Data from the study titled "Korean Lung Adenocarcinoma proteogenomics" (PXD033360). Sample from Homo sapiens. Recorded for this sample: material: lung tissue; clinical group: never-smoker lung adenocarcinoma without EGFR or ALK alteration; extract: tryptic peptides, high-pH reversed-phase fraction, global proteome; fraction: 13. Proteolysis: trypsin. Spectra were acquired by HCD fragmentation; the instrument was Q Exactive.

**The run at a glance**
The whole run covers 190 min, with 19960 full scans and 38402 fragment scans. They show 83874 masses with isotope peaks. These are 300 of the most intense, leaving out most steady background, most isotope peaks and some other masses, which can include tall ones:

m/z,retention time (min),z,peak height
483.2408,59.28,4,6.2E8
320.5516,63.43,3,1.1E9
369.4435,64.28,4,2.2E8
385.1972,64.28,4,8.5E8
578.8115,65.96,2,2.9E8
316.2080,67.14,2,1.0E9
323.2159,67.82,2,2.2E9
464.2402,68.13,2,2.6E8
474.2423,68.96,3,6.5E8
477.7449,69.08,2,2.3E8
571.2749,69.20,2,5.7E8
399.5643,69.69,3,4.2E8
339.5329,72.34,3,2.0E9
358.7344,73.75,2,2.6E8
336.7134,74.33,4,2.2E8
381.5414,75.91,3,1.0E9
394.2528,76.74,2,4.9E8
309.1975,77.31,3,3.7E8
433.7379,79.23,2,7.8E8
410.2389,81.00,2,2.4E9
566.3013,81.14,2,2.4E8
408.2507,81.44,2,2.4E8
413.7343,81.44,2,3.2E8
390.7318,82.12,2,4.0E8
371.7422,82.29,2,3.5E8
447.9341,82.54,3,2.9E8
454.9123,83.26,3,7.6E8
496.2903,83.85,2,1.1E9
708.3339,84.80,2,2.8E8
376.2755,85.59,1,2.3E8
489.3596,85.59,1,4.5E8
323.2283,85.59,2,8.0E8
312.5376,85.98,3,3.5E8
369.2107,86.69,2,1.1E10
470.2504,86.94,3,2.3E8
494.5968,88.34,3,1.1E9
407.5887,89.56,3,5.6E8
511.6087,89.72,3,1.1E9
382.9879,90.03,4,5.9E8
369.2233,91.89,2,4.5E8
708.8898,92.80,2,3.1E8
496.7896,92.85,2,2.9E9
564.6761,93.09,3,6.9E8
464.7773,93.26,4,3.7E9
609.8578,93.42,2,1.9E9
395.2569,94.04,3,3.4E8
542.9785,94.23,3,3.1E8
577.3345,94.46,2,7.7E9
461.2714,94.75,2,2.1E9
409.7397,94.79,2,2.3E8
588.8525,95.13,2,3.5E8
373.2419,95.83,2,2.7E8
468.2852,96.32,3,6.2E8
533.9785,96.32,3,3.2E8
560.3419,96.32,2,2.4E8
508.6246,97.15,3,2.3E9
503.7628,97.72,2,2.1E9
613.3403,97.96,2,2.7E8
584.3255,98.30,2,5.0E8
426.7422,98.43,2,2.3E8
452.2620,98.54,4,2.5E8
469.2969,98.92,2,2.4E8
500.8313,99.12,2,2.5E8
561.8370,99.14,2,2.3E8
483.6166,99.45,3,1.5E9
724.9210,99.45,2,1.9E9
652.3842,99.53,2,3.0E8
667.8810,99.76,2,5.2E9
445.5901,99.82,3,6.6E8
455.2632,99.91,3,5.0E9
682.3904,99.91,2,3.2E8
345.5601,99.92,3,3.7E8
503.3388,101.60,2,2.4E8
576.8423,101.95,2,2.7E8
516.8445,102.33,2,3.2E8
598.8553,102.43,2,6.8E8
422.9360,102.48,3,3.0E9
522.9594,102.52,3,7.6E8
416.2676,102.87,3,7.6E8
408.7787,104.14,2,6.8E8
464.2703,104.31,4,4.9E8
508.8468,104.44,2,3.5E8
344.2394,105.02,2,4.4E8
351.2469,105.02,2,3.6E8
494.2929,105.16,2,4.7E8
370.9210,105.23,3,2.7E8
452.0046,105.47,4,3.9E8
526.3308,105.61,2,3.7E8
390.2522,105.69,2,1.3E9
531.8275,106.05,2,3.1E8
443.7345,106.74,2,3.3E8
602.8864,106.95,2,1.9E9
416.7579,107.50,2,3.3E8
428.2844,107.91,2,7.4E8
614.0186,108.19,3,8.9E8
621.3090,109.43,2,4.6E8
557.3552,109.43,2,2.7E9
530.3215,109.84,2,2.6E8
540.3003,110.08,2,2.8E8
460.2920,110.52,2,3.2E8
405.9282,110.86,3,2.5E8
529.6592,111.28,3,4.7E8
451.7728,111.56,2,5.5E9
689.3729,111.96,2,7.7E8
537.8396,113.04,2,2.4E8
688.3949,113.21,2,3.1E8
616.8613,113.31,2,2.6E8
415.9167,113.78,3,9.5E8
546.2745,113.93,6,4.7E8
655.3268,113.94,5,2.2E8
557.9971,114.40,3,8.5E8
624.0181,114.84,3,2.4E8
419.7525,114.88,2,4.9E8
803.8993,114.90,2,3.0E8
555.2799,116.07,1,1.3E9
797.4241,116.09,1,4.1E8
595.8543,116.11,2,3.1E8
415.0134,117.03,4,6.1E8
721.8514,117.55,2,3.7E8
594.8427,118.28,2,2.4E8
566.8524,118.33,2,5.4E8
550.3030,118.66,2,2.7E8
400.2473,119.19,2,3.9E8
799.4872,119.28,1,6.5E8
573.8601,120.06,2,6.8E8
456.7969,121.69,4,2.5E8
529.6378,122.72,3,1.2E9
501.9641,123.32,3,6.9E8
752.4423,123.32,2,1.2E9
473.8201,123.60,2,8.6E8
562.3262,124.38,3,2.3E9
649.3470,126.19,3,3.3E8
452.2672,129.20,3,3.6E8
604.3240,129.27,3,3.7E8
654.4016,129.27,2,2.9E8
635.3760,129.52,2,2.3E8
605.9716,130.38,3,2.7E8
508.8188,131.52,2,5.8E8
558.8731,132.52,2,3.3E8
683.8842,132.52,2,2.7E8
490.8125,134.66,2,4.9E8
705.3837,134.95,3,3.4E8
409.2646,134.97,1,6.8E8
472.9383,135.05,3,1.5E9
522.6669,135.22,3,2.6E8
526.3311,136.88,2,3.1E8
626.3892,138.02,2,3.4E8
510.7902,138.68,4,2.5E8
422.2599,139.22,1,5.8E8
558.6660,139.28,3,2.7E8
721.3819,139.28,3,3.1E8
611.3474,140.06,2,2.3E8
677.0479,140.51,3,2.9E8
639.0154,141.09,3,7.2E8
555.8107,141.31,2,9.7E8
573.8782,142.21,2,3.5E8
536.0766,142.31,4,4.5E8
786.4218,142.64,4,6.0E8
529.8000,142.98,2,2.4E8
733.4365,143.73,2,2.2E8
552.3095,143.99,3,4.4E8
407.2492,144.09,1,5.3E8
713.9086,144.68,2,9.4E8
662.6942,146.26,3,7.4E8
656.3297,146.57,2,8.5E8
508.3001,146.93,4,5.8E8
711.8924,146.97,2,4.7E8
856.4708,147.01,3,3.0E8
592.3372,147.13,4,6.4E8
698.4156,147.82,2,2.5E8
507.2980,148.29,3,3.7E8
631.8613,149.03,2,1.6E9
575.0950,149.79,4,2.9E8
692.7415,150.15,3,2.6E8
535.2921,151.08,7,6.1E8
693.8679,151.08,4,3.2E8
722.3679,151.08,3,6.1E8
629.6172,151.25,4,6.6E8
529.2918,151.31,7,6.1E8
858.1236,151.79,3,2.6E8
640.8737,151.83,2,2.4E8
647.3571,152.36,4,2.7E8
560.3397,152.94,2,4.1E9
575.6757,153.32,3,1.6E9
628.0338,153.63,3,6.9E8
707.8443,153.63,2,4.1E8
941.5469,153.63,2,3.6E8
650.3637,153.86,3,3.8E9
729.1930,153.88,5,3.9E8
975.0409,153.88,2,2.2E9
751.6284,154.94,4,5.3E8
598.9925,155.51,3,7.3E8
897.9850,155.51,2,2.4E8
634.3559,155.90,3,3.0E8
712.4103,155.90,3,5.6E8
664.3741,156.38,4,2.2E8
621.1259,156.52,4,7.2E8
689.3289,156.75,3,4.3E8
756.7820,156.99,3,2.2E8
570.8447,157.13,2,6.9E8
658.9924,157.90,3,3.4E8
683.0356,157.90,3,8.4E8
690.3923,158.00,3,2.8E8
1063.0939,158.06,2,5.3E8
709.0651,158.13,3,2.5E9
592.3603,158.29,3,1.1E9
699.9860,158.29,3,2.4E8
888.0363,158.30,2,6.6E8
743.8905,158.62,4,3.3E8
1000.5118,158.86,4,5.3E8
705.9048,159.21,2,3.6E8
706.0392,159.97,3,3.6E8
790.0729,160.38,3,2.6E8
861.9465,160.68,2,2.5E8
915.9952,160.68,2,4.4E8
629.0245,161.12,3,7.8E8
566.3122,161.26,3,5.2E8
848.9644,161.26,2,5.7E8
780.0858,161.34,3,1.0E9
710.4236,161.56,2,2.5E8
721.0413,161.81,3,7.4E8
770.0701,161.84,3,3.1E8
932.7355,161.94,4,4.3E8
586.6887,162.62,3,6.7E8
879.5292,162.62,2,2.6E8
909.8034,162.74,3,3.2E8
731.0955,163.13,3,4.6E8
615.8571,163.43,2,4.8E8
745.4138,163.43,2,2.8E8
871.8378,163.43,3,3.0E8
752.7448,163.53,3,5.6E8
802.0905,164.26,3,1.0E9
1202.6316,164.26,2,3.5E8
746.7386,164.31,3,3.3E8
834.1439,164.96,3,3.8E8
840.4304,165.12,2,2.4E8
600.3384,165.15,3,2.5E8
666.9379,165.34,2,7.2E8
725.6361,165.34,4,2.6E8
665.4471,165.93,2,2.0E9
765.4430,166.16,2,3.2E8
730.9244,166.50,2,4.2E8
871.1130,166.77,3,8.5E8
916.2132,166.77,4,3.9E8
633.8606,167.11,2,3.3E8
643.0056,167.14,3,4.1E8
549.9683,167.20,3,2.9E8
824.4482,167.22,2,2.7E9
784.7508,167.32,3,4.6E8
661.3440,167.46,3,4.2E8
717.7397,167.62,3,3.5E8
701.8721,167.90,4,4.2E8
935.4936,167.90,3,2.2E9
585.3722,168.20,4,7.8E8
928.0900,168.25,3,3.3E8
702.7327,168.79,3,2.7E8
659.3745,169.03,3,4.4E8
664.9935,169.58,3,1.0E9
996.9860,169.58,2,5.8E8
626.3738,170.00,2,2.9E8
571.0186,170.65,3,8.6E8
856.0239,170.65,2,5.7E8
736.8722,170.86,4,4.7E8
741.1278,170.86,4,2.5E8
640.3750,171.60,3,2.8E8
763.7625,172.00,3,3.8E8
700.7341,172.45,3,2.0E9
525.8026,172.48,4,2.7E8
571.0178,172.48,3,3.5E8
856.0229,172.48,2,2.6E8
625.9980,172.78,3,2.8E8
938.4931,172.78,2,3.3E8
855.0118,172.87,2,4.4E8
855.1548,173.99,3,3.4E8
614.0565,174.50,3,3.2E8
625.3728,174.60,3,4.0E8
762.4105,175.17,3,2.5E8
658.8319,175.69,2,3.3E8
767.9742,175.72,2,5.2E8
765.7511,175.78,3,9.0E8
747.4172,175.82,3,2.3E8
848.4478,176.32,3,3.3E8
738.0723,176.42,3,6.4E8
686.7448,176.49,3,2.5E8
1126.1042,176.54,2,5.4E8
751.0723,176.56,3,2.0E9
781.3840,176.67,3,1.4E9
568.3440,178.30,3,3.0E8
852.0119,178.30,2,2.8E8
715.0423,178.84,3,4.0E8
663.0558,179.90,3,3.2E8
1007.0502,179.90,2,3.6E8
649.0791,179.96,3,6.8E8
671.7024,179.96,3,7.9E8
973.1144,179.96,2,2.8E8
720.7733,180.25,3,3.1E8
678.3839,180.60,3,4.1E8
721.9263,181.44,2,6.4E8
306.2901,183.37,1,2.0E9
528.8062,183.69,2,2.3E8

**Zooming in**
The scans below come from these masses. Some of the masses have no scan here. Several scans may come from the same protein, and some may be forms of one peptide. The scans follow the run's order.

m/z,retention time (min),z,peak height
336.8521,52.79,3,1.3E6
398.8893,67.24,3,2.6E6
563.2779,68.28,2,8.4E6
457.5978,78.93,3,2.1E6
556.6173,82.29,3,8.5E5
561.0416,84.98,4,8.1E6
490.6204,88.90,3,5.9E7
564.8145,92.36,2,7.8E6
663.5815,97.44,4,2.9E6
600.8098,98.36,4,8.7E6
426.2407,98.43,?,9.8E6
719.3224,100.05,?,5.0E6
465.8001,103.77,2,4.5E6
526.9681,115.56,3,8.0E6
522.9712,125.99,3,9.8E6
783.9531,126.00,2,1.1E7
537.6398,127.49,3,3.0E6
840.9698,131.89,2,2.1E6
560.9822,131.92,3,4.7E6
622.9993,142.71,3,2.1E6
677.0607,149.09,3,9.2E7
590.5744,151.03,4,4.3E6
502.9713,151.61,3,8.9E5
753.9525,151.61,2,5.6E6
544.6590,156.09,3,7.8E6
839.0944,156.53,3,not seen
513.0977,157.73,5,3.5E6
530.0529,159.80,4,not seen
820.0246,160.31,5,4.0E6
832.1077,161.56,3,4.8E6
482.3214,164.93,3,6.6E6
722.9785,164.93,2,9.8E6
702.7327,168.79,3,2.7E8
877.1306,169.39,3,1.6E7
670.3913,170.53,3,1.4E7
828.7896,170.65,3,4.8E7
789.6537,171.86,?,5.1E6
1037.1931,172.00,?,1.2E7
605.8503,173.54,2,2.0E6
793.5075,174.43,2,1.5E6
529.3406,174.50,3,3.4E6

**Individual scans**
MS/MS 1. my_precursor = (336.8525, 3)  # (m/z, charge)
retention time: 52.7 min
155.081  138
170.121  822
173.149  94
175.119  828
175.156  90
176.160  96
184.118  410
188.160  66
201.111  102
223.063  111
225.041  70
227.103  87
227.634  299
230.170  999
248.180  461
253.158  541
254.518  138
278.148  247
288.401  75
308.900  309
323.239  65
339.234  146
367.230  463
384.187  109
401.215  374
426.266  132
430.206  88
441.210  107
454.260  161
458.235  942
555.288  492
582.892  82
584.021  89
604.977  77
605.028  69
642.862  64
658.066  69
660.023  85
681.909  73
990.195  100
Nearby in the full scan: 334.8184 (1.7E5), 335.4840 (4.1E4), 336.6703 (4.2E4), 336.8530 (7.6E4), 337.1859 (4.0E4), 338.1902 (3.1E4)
Hits:
1) (tmt)-HSPGPER - 0.95
Labelled peaks:
* 155.081 = internal PG
* 175.119 = y1+
* 184.118 = b1++
* 201.111 = y3++
* 227.103 = internal PE
* 227.634 = b2++
* 230.170 = tag ion
* 278.148 = y5++
* 339.234 = a1+
* 367.230 = b1+
* 384.187 = y3-NH3+
* 401.215 = y3+
* 426.266 = a2+
* 441.210 = y4-NH3+
* 454.260 = b2+
* 458.235 = y4+
* 555.288 = y5+

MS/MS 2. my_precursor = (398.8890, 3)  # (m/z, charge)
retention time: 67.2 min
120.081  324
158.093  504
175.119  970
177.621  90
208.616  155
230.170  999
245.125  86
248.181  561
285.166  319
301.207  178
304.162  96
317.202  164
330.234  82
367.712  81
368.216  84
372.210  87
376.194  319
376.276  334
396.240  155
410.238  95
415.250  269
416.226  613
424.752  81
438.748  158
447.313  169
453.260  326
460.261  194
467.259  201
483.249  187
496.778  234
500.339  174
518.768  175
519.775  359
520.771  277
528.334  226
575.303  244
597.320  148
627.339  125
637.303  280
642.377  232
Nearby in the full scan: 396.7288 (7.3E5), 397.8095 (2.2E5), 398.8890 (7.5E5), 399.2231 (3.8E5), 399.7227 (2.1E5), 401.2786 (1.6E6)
Hits:
1) (tmt)-ANLNHPGSR - 0.99
Labelled peaks:
* 158.093 = y1-NH3+
* 175.119 = y1+
* 208.616 = y4++
* 230.170 = tag ion
* 245.125 = y2-NH3+
* 301.207 = b1+
* 415.250 = b2+
* 416.226 = y4+
* 438.748 = b6++
* 467.259 = b7++
* 500.339 = a3+
* 528.334 = b3+
* 642.377 = b4+

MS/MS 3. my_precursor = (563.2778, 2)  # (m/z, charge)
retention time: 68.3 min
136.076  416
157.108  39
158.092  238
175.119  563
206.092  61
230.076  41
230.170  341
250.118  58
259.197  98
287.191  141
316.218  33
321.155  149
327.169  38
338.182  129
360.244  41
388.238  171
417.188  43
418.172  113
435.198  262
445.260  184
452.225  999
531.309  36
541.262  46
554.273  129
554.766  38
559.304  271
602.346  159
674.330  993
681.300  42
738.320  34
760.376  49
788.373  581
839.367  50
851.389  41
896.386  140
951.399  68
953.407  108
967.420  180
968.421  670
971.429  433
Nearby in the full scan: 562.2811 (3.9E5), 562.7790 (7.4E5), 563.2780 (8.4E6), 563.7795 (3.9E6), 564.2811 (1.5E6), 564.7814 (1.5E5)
Hits:
1) (tmt)-GTGNDNYR - 0.99
Labelled peaks:
* 136.076 = immonium Y
* 157.108 = y1-H2O+
* 158.092 = y1-NH3+
* 175.119 = y1+
* 230.076 = internal ND
* 230.170 = tag ion
* 259.197 = a1+
* 287.191 = b1+
* 321.155 = y2-NH3+
* 338.182 = y2+
* 360.244 = a2+
* 388.238 = b2+
* 435.198 = y3-NH3+
* 445.260 = b3+
* 452.225 = y3+
* 531.309 = a4+
* 554.273 = precursor-H2O++
* 554.766 = precursor-NH3++
* 559.304 = b4+
* 674.330 = b5+
* 681.300 = y5+
* 738.320 = y6+
* 760.376 = a6+
* 788.373 = b6+
* 839.367 = y7+

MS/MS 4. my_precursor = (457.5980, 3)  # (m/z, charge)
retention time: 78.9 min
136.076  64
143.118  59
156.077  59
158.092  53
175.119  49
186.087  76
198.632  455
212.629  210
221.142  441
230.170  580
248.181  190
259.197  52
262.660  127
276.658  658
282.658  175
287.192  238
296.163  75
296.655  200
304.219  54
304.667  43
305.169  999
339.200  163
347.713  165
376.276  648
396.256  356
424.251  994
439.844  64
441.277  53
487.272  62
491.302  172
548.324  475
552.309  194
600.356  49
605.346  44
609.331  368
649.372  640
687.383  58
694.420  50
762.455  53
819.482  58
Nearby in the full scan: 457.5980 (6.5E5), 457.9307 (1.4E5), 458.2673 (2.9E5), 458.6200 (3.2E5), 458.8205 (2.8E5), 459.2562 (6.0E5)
Hits:
1) (tmt)-GHQGITGDK(tmt) - 0.99
Labelled peaks:
* 158.092 = internal QG-CO
* 186.087 = internal QG
* 212.629 = b2++
* 230.170 = tag ion
* 259.197 = a1+
* 276.658 = b3++
* 287.192 = b1+
* 296.163 = b4-H2O++
* 296.655 = b4-NH3++
* 305.169 = b4++
* 376.276 = y1+
* 396.256 = a2+
* 424.251 = b2+
* 491.302 = y2+
* 548.324 = y3+
* 552.309 = b3+
* 609.331 = b4+
* 649.372 = y4+
* 762.455 = y5+
* 819.482 = y6+

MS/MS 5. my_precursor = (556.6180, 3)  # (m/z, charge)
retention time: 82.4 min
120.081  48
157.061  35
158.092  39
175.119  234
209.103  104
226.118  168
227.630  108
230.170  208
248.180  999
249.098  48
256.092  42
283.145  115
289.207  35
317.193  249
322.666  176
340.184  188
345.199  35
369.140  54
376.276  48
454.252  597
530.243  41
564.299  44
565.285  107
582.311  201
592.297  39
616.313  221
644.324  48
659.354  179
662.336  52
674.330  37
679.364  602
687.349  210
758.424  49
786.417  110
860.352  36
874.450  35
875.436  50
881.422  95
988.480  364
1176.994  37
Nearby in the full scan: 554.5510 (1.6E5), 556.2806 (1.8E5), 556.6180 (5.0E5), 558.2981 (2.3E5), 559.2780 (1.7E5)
Hits: unidentified

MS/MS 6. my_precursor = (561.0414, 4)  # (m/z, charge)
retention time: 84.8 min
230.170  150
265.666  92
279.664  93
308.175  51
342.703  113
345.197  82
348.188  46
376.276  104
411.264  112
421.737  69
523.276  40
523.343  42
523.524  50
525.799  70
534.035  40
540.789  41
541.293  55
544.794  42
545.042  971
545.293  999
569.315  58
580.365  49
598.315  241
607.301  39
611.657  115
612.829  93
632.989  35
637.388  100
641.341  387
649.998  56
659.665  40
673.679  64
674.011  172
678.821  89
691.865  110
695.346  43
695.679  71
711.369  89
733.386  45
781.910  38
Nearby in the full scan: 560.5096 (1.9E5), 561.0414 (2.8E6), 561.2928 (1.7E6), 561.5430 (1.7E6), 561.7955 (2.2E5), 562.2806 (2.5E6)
Hits:
1) (tmt)-DGRGPM(ox)TGSSGGDR(me2)GGFK(tmt) - 0.70
2) (tmt)-DGRGP(ox)MTGSSGGDR(me2)GGFK(tmt) - 0.15
The doubt is over which residue is modified.
Labelled peaks, assuming the first:
* 230.170 = tag ion
* 279.664 = b3++
* 308.175 = b4++
* 345.197 = b1+
* 348.188 = b5-NH3++
* 376.276 = y1+
* 411.264 = y5++
* 523.343 = y2+
* 525.799 = y8++
* 541.293 = b3-NH3+
* 545.042 = precursor-CH4SO++++
* 545.293 = precursor-CH4SO++++ isotope
* 569.315 = y9++
* 580.365 = y3+
* 598.315 = b4-NH3+
* 612.829 = y10++
* 632.989 = y17+++
* 637.388 = y4+
* 641.341 = y11++
* 691.865 = y12++

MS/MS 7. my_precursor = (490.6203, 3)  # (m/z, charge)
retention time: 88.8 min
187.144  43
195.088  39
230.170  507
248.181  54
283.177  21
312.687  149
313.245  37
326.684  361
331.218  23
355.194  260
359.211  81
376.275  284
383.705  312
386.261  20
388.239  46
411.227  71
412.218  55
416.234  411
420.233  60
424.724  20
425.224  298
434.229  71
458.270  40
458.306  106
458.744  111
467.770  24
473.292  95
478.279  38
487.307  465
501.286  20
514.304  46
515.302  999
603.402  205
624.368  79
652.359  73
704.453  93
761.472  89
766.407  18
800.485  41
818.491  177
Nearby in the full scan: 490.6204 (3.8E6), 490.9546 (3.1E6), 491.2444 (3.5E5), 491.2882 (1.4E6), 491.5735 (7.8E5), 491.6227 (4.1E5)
Hits:
1) (tmt)-EGVHGGTLNK(tmt) - 0.99
Labelled peaks:
* 195.088 = internal HG
* 230.170 = tag ion
* 326.684 = b4++
* 331.218 = a1+
* 355.194 = b5++
* 359.211 = b1+
* 376.275 = y1+
* 383.705 = b6++
* 388.239 = a2+
* 416.234 = b2+
* 425.224 = b7-H2O++
* 434.229 = b7++
* 473.292 = y2-NH3+
* 478.279 = y7++
* 487.307 = a3+
* 515.302 = b3+
* 603.402 = y3+
* 624.368 = a4+
* 652.359 = b4+
* 704.453 = y4+
* 761.472 = y5+
* 766.407 = b6+
* 800.485 = y6-H2O+
* 818.491 = y6+

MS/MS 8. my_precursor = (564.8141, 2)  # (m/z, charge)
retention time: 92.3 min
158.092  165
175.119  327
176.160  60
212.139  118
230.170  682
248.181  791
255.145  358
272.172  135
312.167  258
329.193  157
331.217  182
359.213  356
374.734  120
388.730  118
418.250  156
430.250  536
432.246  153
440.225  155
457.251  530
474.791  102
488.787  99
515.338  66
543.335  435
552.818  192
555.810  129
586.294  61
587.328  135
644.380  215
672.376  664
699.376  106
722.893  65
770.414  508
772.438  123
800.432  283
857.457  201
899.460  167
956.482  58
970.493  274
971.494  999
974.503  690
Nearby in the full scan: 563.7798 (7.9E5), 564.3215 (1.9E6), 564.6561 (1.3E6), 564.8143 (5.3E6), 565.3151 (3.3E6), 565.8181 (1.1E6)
Hits:
1) (tmt)-EALEQGPR - 0.99
Labelled peaks:
* 158.092 = y1-NH3+
* 175.119 = y1+
* 230.170 = tag ion
* 255.145 = y2-NH3+
* 272.172 = y2+
* 312.167 = y3-NH3+
* 329.193 = y3+
* 331.217 = a1+
* 359.213 = b1+
* 430.250 = b2+
* 440.225 = y4-NH3+
* 457.251 = y4+
* 515.338 = a3+
* 543.335 = b3+
* 555.810 = precursor-H2O++
* 586.294 = y5+
* 644.380 = a4+
* 672.376 = b4+
* 699.376 = y6+
* 770.414 = y7+
* 772.438 = a5+
* 800.432 = b5+
* 857.457 = b6+

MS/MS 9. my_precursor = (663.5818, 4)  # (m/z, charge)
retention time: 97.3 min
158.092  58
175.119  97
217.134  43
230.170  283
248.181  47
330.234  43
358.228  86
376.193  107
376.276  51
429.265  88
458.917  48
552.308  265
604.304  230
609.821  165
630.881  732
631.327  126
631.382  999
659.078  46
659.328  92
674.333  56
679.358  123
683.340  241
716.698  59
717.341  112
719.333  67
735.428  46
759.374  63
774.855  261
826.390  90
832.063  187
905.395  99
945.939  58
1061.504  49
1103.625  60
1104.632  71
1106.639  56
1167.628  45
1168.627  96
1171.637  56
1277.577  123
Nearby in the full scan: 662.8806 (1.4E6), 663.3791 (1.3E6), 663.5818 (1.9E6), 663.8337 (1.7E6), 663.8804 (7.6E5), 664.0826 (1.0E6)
Hits:
1) (tmt)-QASDK(tmt)DDRPFQGEDVENSR - 0.99
Labelled peaks:
* 158.092 = y1-NH3+
* 175.119 = y1+
* 230.170 = tag ion
* 330.234 = a1+
* 358.228 = b1+
* 376.193 = y3+
* 429.265 = b2+
* 458.917 = b8+++
* 552.308 = b6++
* 604.304 = y5+
* 609.821 = b7++
* 631.327 = b4+
* 659.078 = precursor-H2O++++
* 659.328 = precursor-NH3++++
* 674.333 = y15+++
* 679.358 = b8-NH3++
* 683.340 = b14+++
* 717.341 = y12++
* 719.333 = y6+
* 759.374 = b16+++
* 774.855 = y13++
* 905.395 = y8+
* 1277.577 = y11+

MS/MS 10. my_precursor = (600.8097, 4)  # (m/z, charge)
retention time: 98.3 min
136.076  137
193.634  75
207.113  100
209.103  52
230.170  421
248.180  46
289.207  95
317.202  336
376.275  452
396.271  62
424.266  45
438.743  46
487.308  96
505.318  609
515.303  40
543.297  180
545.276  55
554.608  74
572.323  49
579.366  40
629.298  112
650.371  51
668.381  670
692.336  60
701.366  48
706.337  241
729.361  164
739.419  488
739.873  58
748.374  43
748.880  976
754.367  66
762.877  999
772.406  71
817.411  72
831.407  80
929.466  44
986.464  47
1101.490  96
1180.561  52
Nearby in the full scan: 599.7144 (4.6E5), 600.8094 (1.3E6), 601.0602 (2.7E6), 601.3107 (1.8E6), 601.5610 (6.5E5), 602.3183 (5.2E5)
Hits:
1) (tmt)-SPEGEQEDRPGLHAYEK(tmt) - 0.99
Labelled peaks:
* 136.076 = immonium Y
* 209.103 = internal HA
* 230.170 = tag ion
* 289.207 = a1+
* 317.202 = b1+
* 376.275 = y1+
* 424.266 = internal RPGL
* 438.743 = y5++
* 487.308 = y2-H2O+
* 505.318 = y2+
* 515.303 = a3+
* 543.297 = b3+
* 554.608 = b13+++
* 572.323 = y8++
* 629.298 = b9++
* 650.371 = y9++
* 668.381 = y3+
* 701.366 = a5+
* 706.337 = b11++
* 729.361 = b5+
* 739.419 = y4+
* 754.367 = b12-NH3++
* 762.877 = b12++
* 772.406 = y11++
* 831.407 = b13++
* 929.466 = y14++
* 986.464 = b7+
* 1101.490 = b8+

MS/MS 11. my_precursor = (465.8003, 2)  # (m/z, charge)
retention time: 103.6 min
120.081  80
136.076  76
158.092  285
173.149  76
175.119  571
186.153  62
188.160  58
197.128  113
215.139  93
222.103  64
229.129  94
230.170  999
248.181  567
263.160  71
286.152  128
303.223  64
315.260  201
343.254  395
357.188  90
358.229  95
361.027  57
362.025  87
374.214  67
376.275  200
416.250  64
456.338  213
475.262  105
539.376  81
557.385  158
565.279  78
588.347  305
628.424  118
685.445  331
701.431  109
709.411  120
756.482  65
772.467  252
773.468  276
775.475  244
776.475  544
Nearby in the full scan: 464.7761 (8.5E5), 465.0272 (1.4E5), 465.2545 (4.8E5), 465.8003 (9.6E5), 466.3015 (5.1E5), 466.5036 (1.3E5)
Hits:
1) (tmt)-LTLAGAR - 0.90
2) (tmt)-LLTAGAR - 0.10
Two adjacent residues could be the other way round.
Labelled peaks, assuming the first:
* 158.092 = y1-NH3+
* 175.119 = y1+
* 229.129 = y2-NH3+
* 230.170 = tag ion
* 286.152 = y3-NH3+
* 315.260 = a1+
* 343.254 = b1+
* 357.188 = y4-NH3+
* 374.214 = y4+
* 539.376 = b3-H2O+
* 557.385 = b3+
* 588.347 = y6+
* 628.424 = b4+
* 685.445 = b5+
* 756.482 = b6+

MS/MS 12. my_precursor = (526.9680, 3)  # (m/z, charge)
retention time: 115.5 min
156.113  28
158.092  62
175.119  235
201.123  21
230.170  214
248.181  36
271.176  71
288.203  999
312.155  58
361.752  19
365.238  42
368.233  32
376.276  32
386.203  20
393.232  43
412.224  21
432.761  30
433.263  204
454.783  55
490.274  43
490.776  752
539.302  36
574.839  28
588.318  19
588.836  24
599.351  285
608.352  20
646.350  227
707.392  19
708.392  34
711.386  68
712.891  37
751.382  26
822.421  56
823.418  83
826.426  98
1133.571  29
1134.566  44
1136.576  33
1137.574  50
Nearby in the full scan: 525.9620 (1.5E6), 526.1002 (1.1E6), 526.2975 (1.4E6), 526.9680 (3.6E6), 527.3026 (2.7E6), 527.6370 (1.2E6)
Hits:
1) (tmt)-YK(tmt)DDPVDLR - 0.99
Labelled peaks:
* 158.092 = y1-NH3+
* 175.119 = y1+
* 230.170 = tag ion
* 271.176 = y2-NH3+
* 288.203 = y2+
* 312.155 = internal DPV
* 365.238 = a1+
* 386.203 = y3-NH3+
* 393.232 = b1+
* 433.263 = b3++
* 490.776 = b4++
* 539.302 = b5++
* 588.318 = internal K(tmt)DD
* 588.836 = b6++
* 599.351 = y5+
* 646.350 = b7++

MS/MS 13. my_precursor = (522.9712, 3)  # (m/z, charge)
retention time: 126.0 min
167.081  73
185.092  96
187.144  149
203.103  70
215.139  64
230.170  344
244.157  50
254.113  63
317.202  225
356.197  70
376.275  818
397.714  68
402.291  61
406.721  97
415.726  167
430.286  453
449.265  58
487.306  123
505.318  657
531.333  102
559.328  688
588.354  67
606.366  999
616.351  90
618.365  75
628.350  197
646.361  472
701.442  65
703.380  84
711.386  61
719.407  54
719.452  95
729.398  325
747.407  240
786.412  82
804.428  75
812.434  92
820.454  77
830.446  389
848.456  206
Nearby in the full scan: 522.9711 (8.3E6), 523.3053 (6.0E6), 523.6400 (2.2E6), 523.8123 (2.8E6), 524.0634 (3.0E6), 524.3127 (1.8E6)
Hits:
1) (tmt)-SLESTTLTEK(tmt) - 0.99
Labelled peaks:
* 185.092 = internal TT-H2O
* 187.144 = internal TL-CO
* 203.103 = internal TT
* 215.139 = internal TL
* 230.170 = tag ion
* 244.157 = y2-H2O++
* 317.202 = b1+
* 376.275 = y1+
* 402.291 = a2+
* 430.286 = b2+
* 487.306 = y2-H2O+
* 505.318 = y2+
* 531.333 = a3+
* 559.328 = b3+
* 588.354 = y3-H2O+
* 606.366 = y3+
* 618.365 = a4+
* 628.350 = b4-H2O+
* 646.361 = b4+
* 701.442 = y4-H2O+
* 719.452 = y4+
* 729.398 = b5-H2O+
* 747.407 = b5+
* 830.446 = b6-H2O+
* 848.456 = b6+

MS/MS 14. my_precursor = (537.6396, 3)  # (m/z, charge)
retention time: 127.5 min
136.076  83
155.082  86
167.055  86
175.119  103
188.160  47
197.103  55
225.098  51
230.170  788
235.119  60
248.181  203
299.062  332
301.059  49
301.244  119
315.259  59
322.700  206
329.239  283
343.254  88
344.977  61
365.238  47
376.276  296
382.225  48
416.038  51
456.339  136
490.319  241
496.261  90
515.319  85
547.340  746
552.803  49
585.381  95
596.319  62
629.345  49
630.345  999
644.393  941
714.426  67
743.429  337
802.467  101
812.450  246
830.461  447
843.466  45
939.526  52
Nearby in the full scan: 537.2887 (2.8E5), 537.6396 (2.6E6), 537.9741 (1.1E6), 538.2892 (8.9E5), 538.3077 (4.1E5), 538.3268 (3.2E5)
Hits:
1) (tmt)-VWDISHPGNK(tmt) - 0.99
Labelled peaks:
* 155.082 = internal PG
* 197.103 = internal SH-CO
* 225.098 = internal SH
* 230.170 = tag ion
* 235.119 = internal HP
* 301.244 = a1+
* 322.700 = y4++
* 329.239 = b1+
* 376.276 = y1+
* 490.319 = y2+
* 515.319 = b2+
* 547.340 = y3+
* 630.345 = b3+
* 644.393 = y4+
* 743.429 = b4+
* 802.467 = a5+
* 812.450 = b5-H2O+
* 830.461 = b5+

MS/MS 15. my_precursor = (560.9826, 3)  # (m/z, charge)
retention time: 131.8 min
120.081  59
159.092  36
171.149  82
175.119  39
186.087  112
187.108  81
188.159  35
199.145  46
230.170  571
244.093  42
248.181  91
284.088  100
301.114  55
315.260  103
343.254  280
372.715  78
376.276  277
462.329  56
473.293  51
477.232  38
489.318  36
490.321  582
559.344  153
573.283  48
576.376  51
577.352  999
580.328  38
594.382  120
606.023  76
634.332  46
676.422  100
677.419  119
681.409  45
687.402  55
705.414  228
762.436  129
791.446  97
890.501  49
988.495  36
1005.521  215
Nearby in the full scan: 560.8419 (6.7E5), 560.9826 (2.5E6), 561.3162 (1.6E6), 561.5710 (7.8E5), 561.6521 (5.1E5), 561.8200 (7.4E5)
Hits:
1) (tmt)-LFSQGQDVSNK(tmt) - 0.99
Labelled peaks:
* 120.081 = immonium F
* 186.087 = internal QG
* 187.108 = internal VS
* 230.170 = tag ion
* 244.093 = internal QD
* 301.114 = internal GQD
* 315.260 = a1+
* 343.254 = b1+
* 376.276 = y1+
* 462.329 = a2+
* 473.293 = y2-NH3+
* 490.321 = b2+
* 559.344 = b3-H2O+
* 577.352 = b3+
* 676.422 = y4+
* 677.419 = a4+
* 687.402 = b4-H2O+
* 705.414 = b4+
* 762.436 = b5+
* 791.446 = y5+
* 890.501 = b6+
* 988.495 = b7-NH3+
* 1005.521 = b7+

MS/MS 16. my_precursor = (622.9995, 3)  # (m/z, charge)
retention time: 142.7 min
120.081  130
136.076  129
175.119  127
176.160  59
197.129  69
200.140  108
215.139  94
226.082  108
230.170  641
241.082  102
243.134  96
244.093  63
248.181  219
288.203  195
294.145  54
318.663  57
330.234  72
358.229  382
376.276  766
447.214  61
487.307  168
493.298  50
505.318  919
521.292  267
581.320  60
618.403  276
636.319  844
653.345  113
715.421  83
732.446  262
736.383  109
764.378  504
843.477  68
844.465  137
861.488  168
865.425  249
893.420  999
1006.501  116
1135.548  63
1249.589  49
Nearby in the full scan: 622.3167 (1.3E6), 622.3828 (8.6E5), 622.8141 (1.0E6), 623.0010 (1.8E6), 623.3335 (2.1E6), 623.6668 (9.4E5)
Hits:
1) (tmt)-QYDQEIENLEK(tmt) - 0.99
Labelled peaks:
* 136.076 = immonium Y
* 215.139 = internal EI-CO
* 230.170 = tag ion
* 243.134 = internal EI
* 244.093 = internal DQ
* 330.234 = a1+
* 358.229 = b1+
* 376.276 = y1+
* 487.307 = y2-H2O+
* 493.298 = a2+
* 505.318 = y2+
* 521.292 = b2+
* 618.403 = y3+
* 636.319 = b3+
* 715.421 = y4-NH3+
* 732.446 = y4+
* 736.383 = a4+
* 764.378 = b4+
* 843.477 = y5-H2O+
* 844.465 = y5-NH3+
* 861.488 = y5+
* 865.425 = a5+
* 893.420 = b5+
* 1006.501 = b6+
* 1135.548 = b7+
* 1249.589 = b8+

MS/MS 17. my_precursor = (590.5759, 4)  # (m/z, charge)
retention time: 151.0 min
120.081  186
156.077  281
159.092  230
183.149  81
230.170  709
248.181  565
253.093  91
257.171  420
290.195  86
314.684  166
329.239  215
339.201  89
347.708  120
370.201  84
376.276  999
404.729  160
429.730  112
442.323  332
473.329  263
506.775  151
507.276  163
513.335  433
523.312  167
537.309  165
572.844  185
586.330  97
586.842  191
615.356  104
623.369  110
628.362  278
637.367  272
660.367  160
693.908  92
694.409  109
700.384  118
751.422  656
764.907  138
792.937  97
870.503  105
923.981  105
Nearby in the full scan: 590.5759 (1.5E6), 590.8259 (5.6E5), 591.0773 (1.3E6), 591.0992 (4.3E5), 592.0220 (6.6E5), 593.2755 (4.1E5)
Hits:
1) (tmt)-GSFRPIWVTLDTEDHK(tmt) - 0.99
Labelled peaks:
* 120.081 = immonium F
* 159.092 = immonium W
* 230.170 = tag ion
* 253.093 = internal DH
* 257.171 = y2++
* 314.684 = y3++
* 339.201 = b4++
* 370.201 = y4-H2O++
* 376.276 = y1+
* 429.730 = y5++
* 513.335 = y2+
* 537.309 = b7++
* 586.842 = b8++
* 628.362 = y3+
* 637.367 = b9++
* 660.367 = b4-NH3+
* 693.908 = b10++
* 694.409 = b10++ isotope
* 751.422 = b11++
* 792.937 = b12-H2O++
* 870.503 = b6-NH3+
* 923.981 = b14++

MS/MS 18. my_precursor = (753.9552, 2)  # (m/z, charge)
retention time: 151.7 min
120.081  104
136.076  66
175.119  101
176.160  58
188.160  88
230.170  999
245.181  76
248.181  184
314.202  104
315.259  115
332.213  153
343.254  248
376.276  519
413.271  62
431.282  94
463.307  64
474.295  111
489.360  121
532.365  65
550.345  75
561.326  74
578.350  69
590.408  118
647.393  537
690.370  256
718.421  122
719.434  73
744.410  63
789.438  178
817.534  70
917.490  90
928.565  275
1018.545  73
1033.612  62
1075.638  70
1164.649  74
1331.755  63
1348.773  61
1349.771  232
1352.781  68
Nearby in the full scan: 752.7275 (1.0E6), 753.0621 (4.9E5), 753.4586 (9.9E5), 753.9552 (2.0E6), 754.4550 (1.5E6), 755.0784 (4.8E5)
Hits:
1) (tmt)-LMSEVQTLK(tmt) - 0.99
Labelled peaks:
* 230.170 = tag ion
* 315.259 = a1+
* 343.254 = b1+
* 376.276 = y1+
* 474.295 = b2+
* 489.360 = y2+
* 561.326 = b3+
* 590.408 = y3+
* 690.370 = b4+
* 789.438 = b5+
* 817.534 = y5+
* 917.490 = b6+
* 928.565 = y6-H2O+
* 1018.545 = b7+
* 1033.612 = y7+
* 1164.649 = y8+

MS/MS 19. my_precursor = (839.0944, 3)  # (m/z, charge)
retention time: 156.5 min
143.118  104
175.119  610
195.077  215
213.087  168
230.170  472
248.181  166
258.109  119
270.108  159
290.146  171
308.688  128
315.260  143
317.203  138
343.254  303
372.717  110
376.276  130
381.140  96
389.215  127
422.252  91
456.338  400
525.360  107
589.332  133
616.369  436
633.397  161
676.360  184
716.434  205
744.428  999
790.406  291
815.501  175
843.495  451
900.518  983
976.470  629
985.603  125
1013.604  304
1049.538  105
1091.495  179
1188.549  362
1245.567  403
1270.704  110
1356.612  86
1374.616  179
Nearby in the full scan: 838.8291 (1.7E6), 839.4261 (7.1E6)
Hits:
1) (tmt)-ILC(cam)QVGLQEGPDGENSSLVDR - 0.99
Labelled peaks:
* 175.119 = y1+
* 213.087 = internal PD
* 230.170 = tag ion
* 258.109 = internal QE
* 270.108 = internal GPD
* 290.146 = y2+
* 315.260 = a1+
* 343.254 = b1+
* 389.215 = y3+
* 456.338 = b2+
* 589.332 = y5+
* 616.369 = b3+
* 676.360 = y6+
* 716.434 = a4+
* 744.428 = b4+
* 790.406 = y7+
* 815.501 = a5+
* 843.495 = b5+
* 900.518 = b6+
* 976.470 = y9+
* 985.603 = a7+
* 1013.604 = b7+
* 1091.495 = y10+
* 1188.549 = y11+
* 1245.567 = y12+
* 1270.704 = b9+
* 1356.612 = y13-H2O+
* 1374.616 = y13+

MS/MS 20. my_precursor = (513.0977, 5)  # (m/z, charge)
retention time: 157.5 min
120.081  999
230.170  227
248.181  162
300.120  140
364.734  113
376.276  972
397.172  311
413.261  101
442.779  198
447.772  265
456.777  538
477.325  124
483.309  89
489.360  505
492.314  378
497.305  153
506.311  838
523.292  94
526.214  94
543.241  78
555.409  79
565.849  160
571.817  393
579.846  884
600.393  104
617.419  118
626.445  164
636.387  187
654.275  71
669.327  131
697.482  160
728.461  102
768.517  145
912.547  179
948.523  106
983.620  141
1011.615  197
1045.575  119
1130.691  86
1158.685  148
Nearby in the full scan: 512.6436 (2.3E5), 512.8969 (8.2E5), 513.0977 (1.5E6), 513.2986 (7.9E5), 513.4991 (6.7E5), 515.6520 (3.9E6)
Hits:
1) (tmt)-RTVAAPSVFIFPPSDEQLK(tmt) selected as M+1 - 0.99
Labelled peaks:
* 120.081 = immonium F
* 230.170 = tag ion
* 300.120 = internal PSD
* 364.734 = b5++
* 376.276 = y1+
* 397.172 = internal PPSD
* 413.261 = b6++
* 447.772 = b7-H2O++
* 456.777 = b7++
* 489.360 = y2+
* 497.305 = b8-H2O++
* 506.311 = b8++
* 523.292 = y7++
* 526.214 = internal PPSDE
* 571.817 = y8++
* 579.846 = b9++
* 600.393 = y3-NH3+
* 617.419 = y3+
* 636.387 = b10++
* 654.275 = internal PPSDEQ
* 728.461 = b5+
* 912.547 = b7+
* 948.523 = y6+
* 983.620 = a8+
* 1011.615 = b8+
* 1045.575 = y7+
* 1130.691 = a9+
* 1158.685 = b9+

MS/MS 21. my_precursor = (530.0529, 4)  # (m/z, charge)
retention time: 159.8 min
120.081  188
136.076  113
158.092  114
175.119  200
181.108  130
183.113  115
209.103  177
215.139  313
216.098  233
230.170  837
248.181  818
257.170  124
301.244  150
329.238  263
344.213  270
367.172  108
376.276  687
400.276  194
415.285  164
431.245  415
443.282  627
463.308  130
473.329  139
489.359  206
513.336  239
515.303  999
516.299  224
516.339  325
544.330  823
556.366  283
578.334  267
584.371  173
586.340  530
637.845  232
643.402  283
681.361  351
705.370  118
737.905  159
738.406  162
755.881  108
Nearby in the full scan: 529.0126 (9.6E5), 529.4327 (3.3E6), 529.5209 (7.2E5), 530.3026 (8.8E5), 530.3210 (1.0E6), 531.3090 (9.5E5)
Hits:
1) (tmt)-SGGIVISPFRLEELTNR - 0.90
Labelled peaks:
* 120.081 = immonium F
* 158.092 = y1-NH3+
* 175.119 = y1+
* 230.170 = tag ion
* 431.245 = b3+
* 544.330 = b4+
* 637.845 = y10++
* 643.402 = b5+
* 681.361 = y11++
* 737.905 = y12++
* 738.406 = y12++ isotope

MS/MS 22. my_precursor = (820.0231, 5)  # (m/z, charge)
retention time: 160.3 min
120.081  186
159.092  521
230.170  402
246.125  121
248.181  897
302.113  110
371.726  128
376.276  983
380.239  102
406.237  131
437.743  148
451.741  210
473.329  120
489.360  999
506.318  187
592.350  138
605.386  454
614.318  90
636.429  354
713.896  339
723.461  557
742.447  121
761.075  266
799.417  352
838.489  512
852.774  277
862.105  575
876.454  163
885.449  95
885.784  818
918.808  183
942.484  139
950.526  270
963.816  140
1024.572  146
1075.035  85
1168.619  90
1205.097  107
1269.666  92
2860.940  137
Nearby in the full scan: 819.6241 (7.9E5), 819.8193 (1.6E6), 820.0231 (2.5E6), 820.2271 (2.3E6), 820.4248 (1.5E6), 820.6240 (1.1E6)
Hits:
1) (tmt)-YLVHC(cam)LQSELNNYM(ox)PAFLDDPEENSLQRPK(tmt) selected as M+1 - 0.65
2) (tmt)-YLVHC(cam)LQSELN(deam)NYM(ox)PAFLDDPEENSLQRPK(tmt) - 0.10
3) (tmt)-YLVHC(cam)LQSELNNYMP(ox)AFLDDPEENSLQRPK(tmt) selected as M+1 - 0.10
4) (tmt)-YLVHC(cam)LQSELNN(deam)YM(ox)PAFLDDPEENSLQRPK(tmt) - 0.05
Labelled peaks, assuming the first:
* 120.081 = immonium F
* 230.170 = tag ion
* 371.726 = b4++
* 376.276 = y1+
* 451.741 = b5++
* 473.329 = y2+
* 506.318 = b2+
* 605.386 = b3+
* 713.896 = y10++
* 742.447 = b4+
* 876.454 = y13-H2O++

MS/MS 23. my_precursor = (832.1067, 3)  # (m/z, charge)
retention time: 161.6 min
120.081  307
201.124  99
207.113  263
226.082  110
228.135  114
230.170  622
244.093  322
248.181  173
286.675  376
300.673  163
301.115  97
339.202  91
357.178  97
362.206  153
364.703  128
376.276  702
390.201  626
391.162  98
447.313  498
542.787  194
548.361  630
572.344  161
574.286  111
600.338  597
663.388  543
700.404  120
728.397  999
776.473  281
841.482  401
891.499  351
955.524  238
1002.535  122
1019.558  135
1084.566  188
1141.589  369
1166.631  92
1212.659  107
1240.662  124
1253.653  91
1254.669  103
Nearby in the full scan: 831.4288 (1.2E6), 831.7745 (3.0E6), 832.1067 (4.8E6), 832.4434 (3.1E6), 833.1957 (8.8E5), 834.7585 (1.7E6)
Hits: no peptide assigned

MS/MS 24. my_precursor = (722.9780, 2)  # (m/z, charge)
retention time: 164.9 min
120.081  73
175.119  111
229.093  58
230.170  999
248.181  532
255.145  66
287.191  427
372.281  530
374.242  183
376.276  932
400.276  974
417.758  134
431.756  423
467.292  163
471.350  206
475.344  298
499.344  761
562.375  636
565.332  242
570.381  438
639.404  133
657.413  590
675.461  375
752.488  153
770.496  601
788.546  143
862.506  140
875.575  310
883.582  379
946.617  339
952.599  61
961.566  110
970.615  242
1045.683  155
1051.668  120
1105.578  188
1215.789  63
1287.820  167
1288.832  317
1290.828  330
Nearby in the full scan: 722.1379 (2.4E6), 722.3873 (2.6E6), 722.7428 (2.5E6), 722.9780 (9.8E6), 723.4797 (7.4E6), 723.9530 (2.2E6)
Hits:
1) (tmt)-GLVASLISVK(tmt) - 0.99
Labelled peaks:
* 230.170 = tag ion
* 287.191 = b1+
* 372.281 = a2+
* 376.276 = y1+
* 400.276 = b2+
* 471.350 = a3+
* 475.344 = y2+
* 499.344 = b3+
* 562.375 = y3+
* 570.381 = b4+
* 639.404 = b5-H2O+
* 657.413 = b5+
* 675.461 = y4+
* 752.488 = b6-H2O+
* 770.496 = b6+
* 788.546 = y5+
* 875.575 = y6+
* 883.582 = b7+
* 946.617 = y7+
* 952.599 = b8-H2O+
* 970.615 = b8+
* 1045.683 = y8+
* 1051.668 = b9-H2O+

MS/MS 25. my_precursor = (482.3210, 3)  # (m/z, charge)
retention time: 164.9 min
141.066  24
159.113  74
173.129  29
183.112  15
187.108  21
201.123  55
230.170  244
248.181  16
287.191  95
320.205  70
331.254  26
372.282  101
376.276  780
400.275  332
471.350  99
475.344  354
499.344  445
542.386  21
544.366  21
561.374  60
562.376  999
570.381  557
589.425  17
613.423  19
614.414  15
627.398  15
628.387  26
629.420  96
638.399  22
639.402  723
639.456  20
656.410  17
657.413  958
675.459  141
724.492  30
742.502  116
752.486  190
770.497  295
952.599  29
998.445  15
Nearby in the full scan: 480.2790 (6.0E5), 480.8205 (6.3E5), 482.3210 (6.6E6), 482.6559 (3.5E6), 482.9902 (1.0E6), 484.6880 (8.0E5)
Same neutral mass as scan 24, at another charge and at about the same time. Shared peaks include scan 24's b3+, b4+, b5+, b6+, y1+, y2+, y3+ and y4+.
Hits:
1) (tmt)-GLVASLISVK(tmt) - 0.99
Labelled peaks:
* 159.113 = internal SV-CO
* 173.129 = internal SL-CO
* 183.112 = internal SL-H2O
* 187.108 = internal SV
* 201.123 = internal SL
* 230.170 = tag ion
* 287.191 = b1+
* 372.282 = a2+
* 376.276 = y1+
* 400.275 = b2+
* 471.350 = a3+
* 475.344 = y2+
* 499.344 = b3+
* 542.386 = a4+
* 544.366 = y3-H2O+
* 562.376 = y3+
* 570.381 = b4+
* 629.420 = a5+
* 639.402 = b5-H2O+
* 657.413 = b5+
* 675.459 = y4+
* 742.502 = a6+
* 752.486 = b6-H2O+
* 770.497 = b6+
* 952.599 = b8-H2O+

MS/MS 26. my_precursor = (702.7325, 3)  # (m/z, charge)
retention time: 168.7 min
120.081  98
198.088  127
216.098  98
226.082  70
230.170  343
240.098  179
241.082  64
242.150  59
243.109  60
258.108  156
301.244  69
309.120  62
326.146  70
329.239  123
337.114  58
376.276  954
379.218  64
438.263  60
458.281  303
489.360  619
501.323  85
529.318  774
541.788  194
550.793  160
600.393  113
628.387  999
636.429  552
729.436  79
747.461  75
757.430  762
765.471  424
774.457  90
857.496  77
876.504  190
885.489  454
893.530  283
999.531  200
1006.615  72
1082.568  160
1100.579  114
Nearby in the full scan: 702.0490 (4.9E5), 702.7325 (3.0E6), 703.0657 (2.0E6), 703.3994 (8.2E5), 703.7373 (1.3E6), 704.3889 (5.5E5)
Hits:
1) (tmt)-VEAVEQNTLQEFLK(tmt) - 0.99
Labelled peaks:
* 120.081 = immonium F
* 198.088 = internal NT-H2O
* 216.098 = internal NT
* 230.170 = tag ion
* 240.098 = internal EQ-H2O
* 242.150 = internal LQ
* 243.109 = internal QN
* 258.108 = internal EQ
* 301.244 = a1+
* 329.239 = b1+
* 376.276 = y1+
* 438.263 = y5-H2O++
* 458.281 = b2+
* 489.360 = y2+
* 501.323 = a3+
* 529.318 = b3+
* 600.393 = a4+
* 628.387 = b4+
* 636.429 = y3+
* 729.436 = a5+
* 747.461 = y4-H2O+
* 757.430 = b5+
* 765.471 = y4+
* 857.496 = a6+
* 876.504 = y5-NH3+
* 885.489 = b6+
* 893.530 = y5+
* 999.531 = b7+
* 1006.615 = y6+
* 1082.568 = b8-H2O+
* 1100.579 = b8+

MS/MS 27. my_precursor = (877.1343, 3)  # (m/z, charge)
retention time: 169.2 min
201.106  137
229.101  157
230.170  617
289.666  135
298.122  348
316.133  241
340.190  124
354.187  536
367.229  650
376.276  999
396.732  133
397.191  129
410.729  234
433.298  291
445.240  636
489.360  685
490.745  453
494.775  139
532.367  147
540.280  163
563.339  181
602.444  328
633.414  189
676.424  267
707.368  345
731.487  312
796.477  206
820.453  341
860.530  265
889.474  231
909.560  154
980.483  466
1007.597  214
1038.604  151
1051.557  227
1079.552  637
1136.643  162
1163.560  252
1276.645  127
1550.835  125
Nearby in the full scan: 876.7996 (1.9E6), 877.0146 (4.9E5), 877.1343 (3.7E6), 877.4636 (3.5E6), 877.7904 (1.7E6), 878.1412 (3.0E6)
Hits:
1) (tmt)-HPNEIC(cam)VPMSVEFEELLK(tmt) - 0.99
Labelled peaks:
* 201.106 = internal PM-CO
* 229.101 = internal PM
* 230.170 = tag ion
* 289.666 = b3++
* 298.122 = internal PMS-H2O
* 316.133 = internal PMS
* 354.187 = b4++
* 367.229 = b1+
* 376.276 = y1+
* 410.729 = b5++
* 489.360 = y2+
* 490.745 = b6++
* 540.280 = b7++
* 602.444 = y3+
* 707.368 = b4+
* 731.487 = y4+
* 820.453 = b5+
* 860.530 = y5+
* 980.483 = b6+
* 1007.597 = y6+
* 1051.557 = a7+
* 1079.552 = b7+
* 1136.643 = y7+
* 1550.835 = y11+

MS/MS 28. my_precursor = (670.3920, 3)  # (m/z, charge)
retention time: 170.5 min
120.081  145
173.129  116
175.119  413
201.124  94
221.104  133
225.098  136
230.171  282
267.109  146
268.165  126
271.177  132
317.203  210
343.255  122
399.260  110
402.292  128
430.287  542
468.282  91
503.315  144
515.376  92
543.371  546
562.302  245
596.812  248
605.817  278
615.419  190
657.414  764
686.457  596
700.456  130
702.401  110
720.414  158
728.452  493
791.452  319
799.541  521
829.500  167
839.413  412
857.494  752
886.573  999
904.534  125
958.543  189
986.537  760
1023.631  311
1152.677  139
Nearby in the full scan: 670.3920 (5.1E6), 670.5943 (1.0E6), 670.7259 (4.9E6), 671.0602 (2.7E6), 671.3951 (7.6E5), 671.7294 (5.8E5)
Hits:
1) (tmt)-SLLNAEEHSIATLLLR - 0.99
Labelled peaks:
* 173.129 = internal SI-CO
* 175.119 = y1+
* 201.124 = internal SI
* 225.098 = internal HS
* 230.171 = tag ion
* 267.109 = internal EH
* 271.177 = y2-NH3+
* 317.203 = b1+
* 399.260 = internal IATL
* 402.292 = a2+
* 430.287 = b2+
* 503.315 = y9-H2O++
* 515.376 = a3+
* 543.371 = b3+
* 562.302 = b8++
* 596.812 = b9-H2O++
* 605.817 = b9++
* 615.419 = y5+
* 657.414 = b4+
* 686.457 = y6+
* 700.456 = a5+
* 728.452 = b5+
* 799.541 = y7+
* 829.500 = a6+
* 857.494 = b6+
* 886.573 = y8+
* 958.543 = a7+
* 986.537 = b7+
* 1023.631 = y9+
* 1152.677 = y10+

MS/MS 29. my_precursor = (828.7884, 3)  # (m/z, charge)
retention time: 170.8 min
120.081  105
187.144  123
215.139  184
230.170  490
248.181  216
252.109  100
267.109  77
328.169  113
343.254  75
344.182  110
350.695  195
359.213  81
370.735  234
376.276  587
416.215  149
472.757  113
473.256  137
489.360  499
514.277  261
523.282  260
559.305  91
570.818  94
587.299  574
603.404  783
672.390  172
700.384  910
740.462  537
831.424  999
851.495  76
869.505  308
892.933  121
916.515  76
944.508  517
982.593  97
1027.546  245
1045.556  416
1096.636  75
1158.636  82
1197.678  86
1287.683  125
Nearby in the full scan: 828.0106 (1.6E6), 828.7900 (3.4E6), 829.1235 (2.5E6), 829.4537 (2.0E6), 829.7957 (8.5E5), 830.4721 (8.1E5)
Hits:
1) (tmt)-ENNIMITLETNIEHNLK(tmt) - 0.99
Labelled peaks:
* 187.144 = internal IT-CO
* 215.139 = internal IT
* 230.170 = tag ion
* 252.109 = internal HN
* 267.109 = internal EH
* 344.182 = internal TLE
* 359.213 = b1+
* 370.735 = y4++
* 376.276 = y1+
* 473.256 = b2+
* 489.360 = y2+
* 559.305 = a3+
* 587.299 = b3+
* 603.404 = y3+
* 672.390 = a4+
* 700.384 = b4+
* 740.462 = y4+
* 831.424 = b5+
* 851.495 = y5-H2O+
* 869.505 = y5+
* 916.515 = a6+
* 944.508 = b6+
* 982.593 = y6+
* 1027.546 = b7-H2O+
* 1045.556 = b7+
* 1096.636 = y7+
* 1158.636 = b8+
* 1197.678 = y8+
* 1287.683 = b9+

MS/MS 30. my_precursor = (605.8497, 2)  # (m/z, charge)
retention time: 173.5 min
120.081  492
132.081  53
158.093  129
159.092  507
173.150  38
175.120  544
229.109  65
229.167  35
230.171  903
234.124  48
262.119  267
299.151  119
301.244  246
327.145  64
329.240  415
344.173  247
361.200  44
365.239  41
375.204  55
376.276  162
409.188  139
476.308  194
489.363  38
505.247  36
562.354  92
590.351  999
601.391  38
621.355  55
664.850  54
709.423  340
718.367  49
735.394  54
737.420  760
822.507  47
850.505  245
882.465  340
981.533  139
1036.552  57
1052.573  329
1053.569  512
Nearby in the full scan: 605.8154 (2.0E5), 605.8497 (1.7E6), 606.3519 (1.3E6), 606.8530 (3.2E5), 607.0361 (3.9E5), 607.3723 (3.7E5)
Hits:
1) (tmt)-VFNFLWR - 0.99
Labelled peaks:
* 120.081 = immonium F
* 158.093 = y1-NH3+
* 159.092 = immonium W
* 175.120 = y1+
* 230.171 = tag ion
* 234.124 = internal FN-CO
* 262.119 = internal FN
* 301.244 = a1+
* 329.240 = b1+
* 344.173 = y2-NH3+
* 361.200 = y2+
* 375.204 = internal NFL
* 409.188 = internal FNF
* 476.308 = b2+
* 562.354 = a3+
* 590.351 = b3+
* 621.355 = y4+
* 709.423 = a4+
* 718.367 = y5-NH3+
* 735.394 = y5+
* 737.420 = b4+
* 822.507 = a5+
* 850.505 = b5+
* 882.465 = y6+

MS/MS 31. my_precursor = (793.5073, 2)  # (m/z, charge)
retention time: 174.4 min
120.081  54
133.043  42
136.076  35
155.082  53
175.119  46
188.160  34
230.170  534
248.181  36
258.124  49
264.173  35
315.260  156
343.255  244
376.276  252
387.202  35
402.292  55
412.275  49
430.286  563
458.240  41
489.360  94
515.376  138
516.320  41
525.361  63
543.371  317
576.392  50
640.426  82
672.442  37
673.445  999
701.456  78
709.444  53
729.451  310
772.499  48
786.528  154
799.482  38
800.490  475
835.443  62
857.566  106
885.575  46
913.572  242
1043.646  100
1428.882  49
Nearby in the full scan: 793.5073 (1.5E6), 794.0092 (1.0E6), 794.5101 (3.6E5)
Hits:
1) (tmt)-LSIWAIPSLK(tmt) - 0.99
Labelled peaks:
* 230.170 = tag ion
* 258.124 = internal WA
* 315.260 = a1+
* 343.255 = b1+
* 376.276 = y1+
* 387.202 = internal SIW
* 402.292 = a2+
* 412.275 = b2-H2O+
* 430.286 = b2+
* 458.240 = internal SIWA
* 489.360 = y2+
* 515.376 = a3+
* 525.361 = b3-H2O+
* 543.371 = b3+
* 576.392 = y3+
* 673.445 = y4+
* 701.456 = a4+
* 729.451 = b4+
* 786.528 = y5+
* 800.490 = b5+
* 857.566 = y6+
* 885.575 = a6+
* 913.572 = b6+
* 1043.646 = y7+

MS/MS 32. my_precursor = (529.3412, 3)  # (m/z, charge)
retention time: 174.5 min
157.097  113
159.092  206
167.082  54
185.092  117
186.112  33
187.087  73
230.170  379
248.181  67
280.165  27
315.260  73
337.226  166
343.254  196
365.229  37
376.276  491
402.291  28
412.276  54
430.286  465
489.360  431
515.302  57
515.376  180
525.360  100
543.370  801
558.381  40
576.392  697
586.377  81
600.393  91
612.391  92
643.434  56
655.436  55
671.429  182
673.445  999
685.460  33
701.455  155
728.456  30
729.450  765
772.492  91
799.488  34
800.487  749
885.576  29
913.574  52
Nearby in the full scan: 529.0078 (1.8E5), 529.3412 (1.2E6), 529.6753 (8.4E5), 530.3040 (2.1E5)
Same neutral mass as scan 31, at another charge and at about the same time. Shared peaks include that scan's b3+, b4+, b5+, b6+, y1+, y2+, y3+ and y4+.
Hits:
1) (tmt)-LSIWAIPSLK(tmt) - 0.99
Labelled peaks:
* 157.097 = internal PS-CO
* 159.092 = immonium W
* 167.082 = internal PS-H2O
* 185.092 = internal PS
* 230.170 = tag ion
* 315.260 = a1+
* 337.226 = y4++
* 343.254 = b1+
* 376.276 = y1+
* 402.291 = a2+
* 412.276 = b2-H2O+
* 430.286 = b2+
* 489.360 = y2+
* 515.376 = a3+
* 525.360 = b3-H2O+
* 543.370 = b3+
* 558.381 = y3-H2O+
* 576.392 = y3+
* 655.436 = y4-H2O+
* 673.445 = y4+
* 701.455 = a4+
* 729.450 = b4+
* 772.492 = a5+
* 800.487 = b5+
* 885.576 = a6+
* 913.574 = b6+

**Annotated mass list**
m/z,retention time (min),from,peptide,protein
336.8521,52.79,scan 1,(tmt)-HSPGPER,CLIP2
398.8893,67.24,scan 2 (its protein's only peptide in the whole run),(tmt)-ANLNHPGSR,TMC5 (rests on one peptide)
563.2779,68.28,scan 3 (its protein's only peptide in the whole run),(tmt)-GTGNDNYR,NUB1 (rests on one peptide)
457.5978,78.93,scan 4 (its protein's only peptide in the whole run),(tmt)-GHQGITGDK(tmt),SMG7 (rests on one peptide)
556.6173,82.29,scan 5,not assigned,-
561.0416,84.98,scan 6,(tmt)-DGRGPM(ox)TGSSGGDR(me2)GGFK(tmt) (site uncertain),TAF15
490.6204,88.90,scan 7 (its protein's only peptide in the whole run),(tmt)-EGVHGGTLNK(tmt),PFN2 (rests on one peptide)
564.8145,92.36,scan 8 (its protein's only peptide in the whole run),(tmt)-EALEQGPR,GHDC (rests on one peptide)
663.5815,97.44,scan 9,(tmt)-QASDK(tmt)DDRPFQGEDVENSR,AFDN
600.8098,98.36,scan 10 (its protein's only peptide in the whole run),(tmt)-SPEGEQEDRPGLHAYEK(tmt),LSP1 (rests on one peptide)
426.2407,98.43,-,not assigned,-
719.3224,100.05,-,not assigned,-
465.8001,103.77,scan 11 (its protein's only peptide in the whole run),(tmt)-LTLAGAR,NCAN (rests on one peptide)
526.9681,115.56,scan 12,(tmt)-YK(tmt)DDPVDLR,THRAP3
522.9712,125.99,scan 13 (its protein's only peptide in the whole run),(tmt)-SLESTTLTEK(tmt),CSRP2 (rests on one peptide)
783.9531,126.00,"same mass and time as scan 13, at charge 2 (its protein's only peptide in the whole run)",(tmt)-SLESTTLTEK(tmt),CSRP2 (rests on one peptide)
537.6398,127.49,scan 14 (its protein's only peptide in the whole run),(tmt)-VWDISHPGNK(tmt),TLE1 (or a close relative) (rests on one peptide)
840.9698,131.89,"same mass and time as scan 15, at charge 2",(tmt)-LFSQGQDVSNK(tmt),AFDN
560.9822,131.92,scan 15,(tmt)-LFSQGQDVSNK(tmt),AFDN
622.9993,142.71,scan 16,(tmt)-QYDQEIENLEK(tmt),SLK
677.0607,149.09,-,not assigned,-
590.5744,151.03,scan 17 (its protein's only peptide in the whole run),(tmt)-GSFRPIWVTLDTEDHK(tmt),CEMIP (rests on one peptide)
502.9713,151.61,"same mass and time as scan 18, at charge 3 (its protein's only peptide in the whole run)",(tmt)-LMSEVQTLK(tmt),TAX1BP1 (rests on one peptide)
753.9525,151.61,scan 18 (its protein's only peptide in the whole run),(tmt)-LMSEVQTLK(tmt),TAX1BP1 (rests on one peptide)
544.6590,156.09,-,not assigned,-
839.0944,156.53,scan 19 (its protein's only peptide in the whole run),(tmt)-ILC(cam)QVGLQEGPDGENSSLVDR,UBR2 (rests on one peptide)
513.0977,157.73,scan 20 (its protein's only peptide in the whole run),(tmt)-RTVAAPSVFIFPPSDEQLK(tmt) selected as M+1,IGKC (rests on one peptide)
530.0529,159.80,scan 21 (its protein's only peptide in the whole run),(tmt)-SGGIVISPFRLEELTNR,CCDC6 (rests on one peptide)
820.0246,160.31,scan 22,(tmt)-YLVHC(cam)LQSELNNYM(ox)PAFLDDPEENSLQRPK(tmt) selected as M+1 (modification uncertain),AFDN
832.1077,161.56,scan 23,not assigned,-
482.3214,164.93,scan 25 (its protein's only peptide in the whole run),(tmt)-GLVASLISVK(tmt),SMC2 (rests on one peptide)
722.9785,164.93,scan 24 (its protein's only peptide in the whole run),(tmt)-GLVASLISVK(tmt),SMC2 (rests on one peptide)
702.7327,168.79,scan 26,(tmt)-VEAVEQNTLQEFLK(tmt),SH3BGRL3
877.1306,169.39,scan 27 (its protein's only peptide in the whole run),(tmt)-HPNEIC(cam)VPMSVEFEELLK(tmt),SF3A3 (rests on one peptide)
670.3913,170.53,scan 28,(tmt)-SLLNAEEHSIATLLLR,NUDCD1
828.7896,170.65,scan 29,(tmt)-ENNIMITLETNIEHNLK(tmt),SLK
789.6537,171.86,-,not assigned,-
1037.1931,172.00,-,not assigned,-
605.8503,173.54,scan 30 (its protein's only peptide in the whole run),(tmt)-VFNFLWR,TUBGCP3 (rests on one peptide)
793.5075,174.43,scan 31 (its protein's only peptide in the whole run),(tmt)-LSIWAIPSLK(tmt),NBAS (rests on one peptide)
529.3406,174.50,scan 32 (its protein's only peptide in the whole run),(tmt)-LSIWAIPSLK(tmt),NBAS (rests on one peptide)

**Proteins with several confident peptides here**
- Scans 9, 15 and 22: 3 peptides of Afadin (AFDN, P55196). These scans cover residues 179-197, 729-758 and 1797-1807 of its 1824 residues.
- Scans 16 and 29: 2 peptides of STE20-like serine/threonine-protein kinase (SLK, Q9H2G2). These scans cover residues 452-468 and 873-883 of its 1235 residues.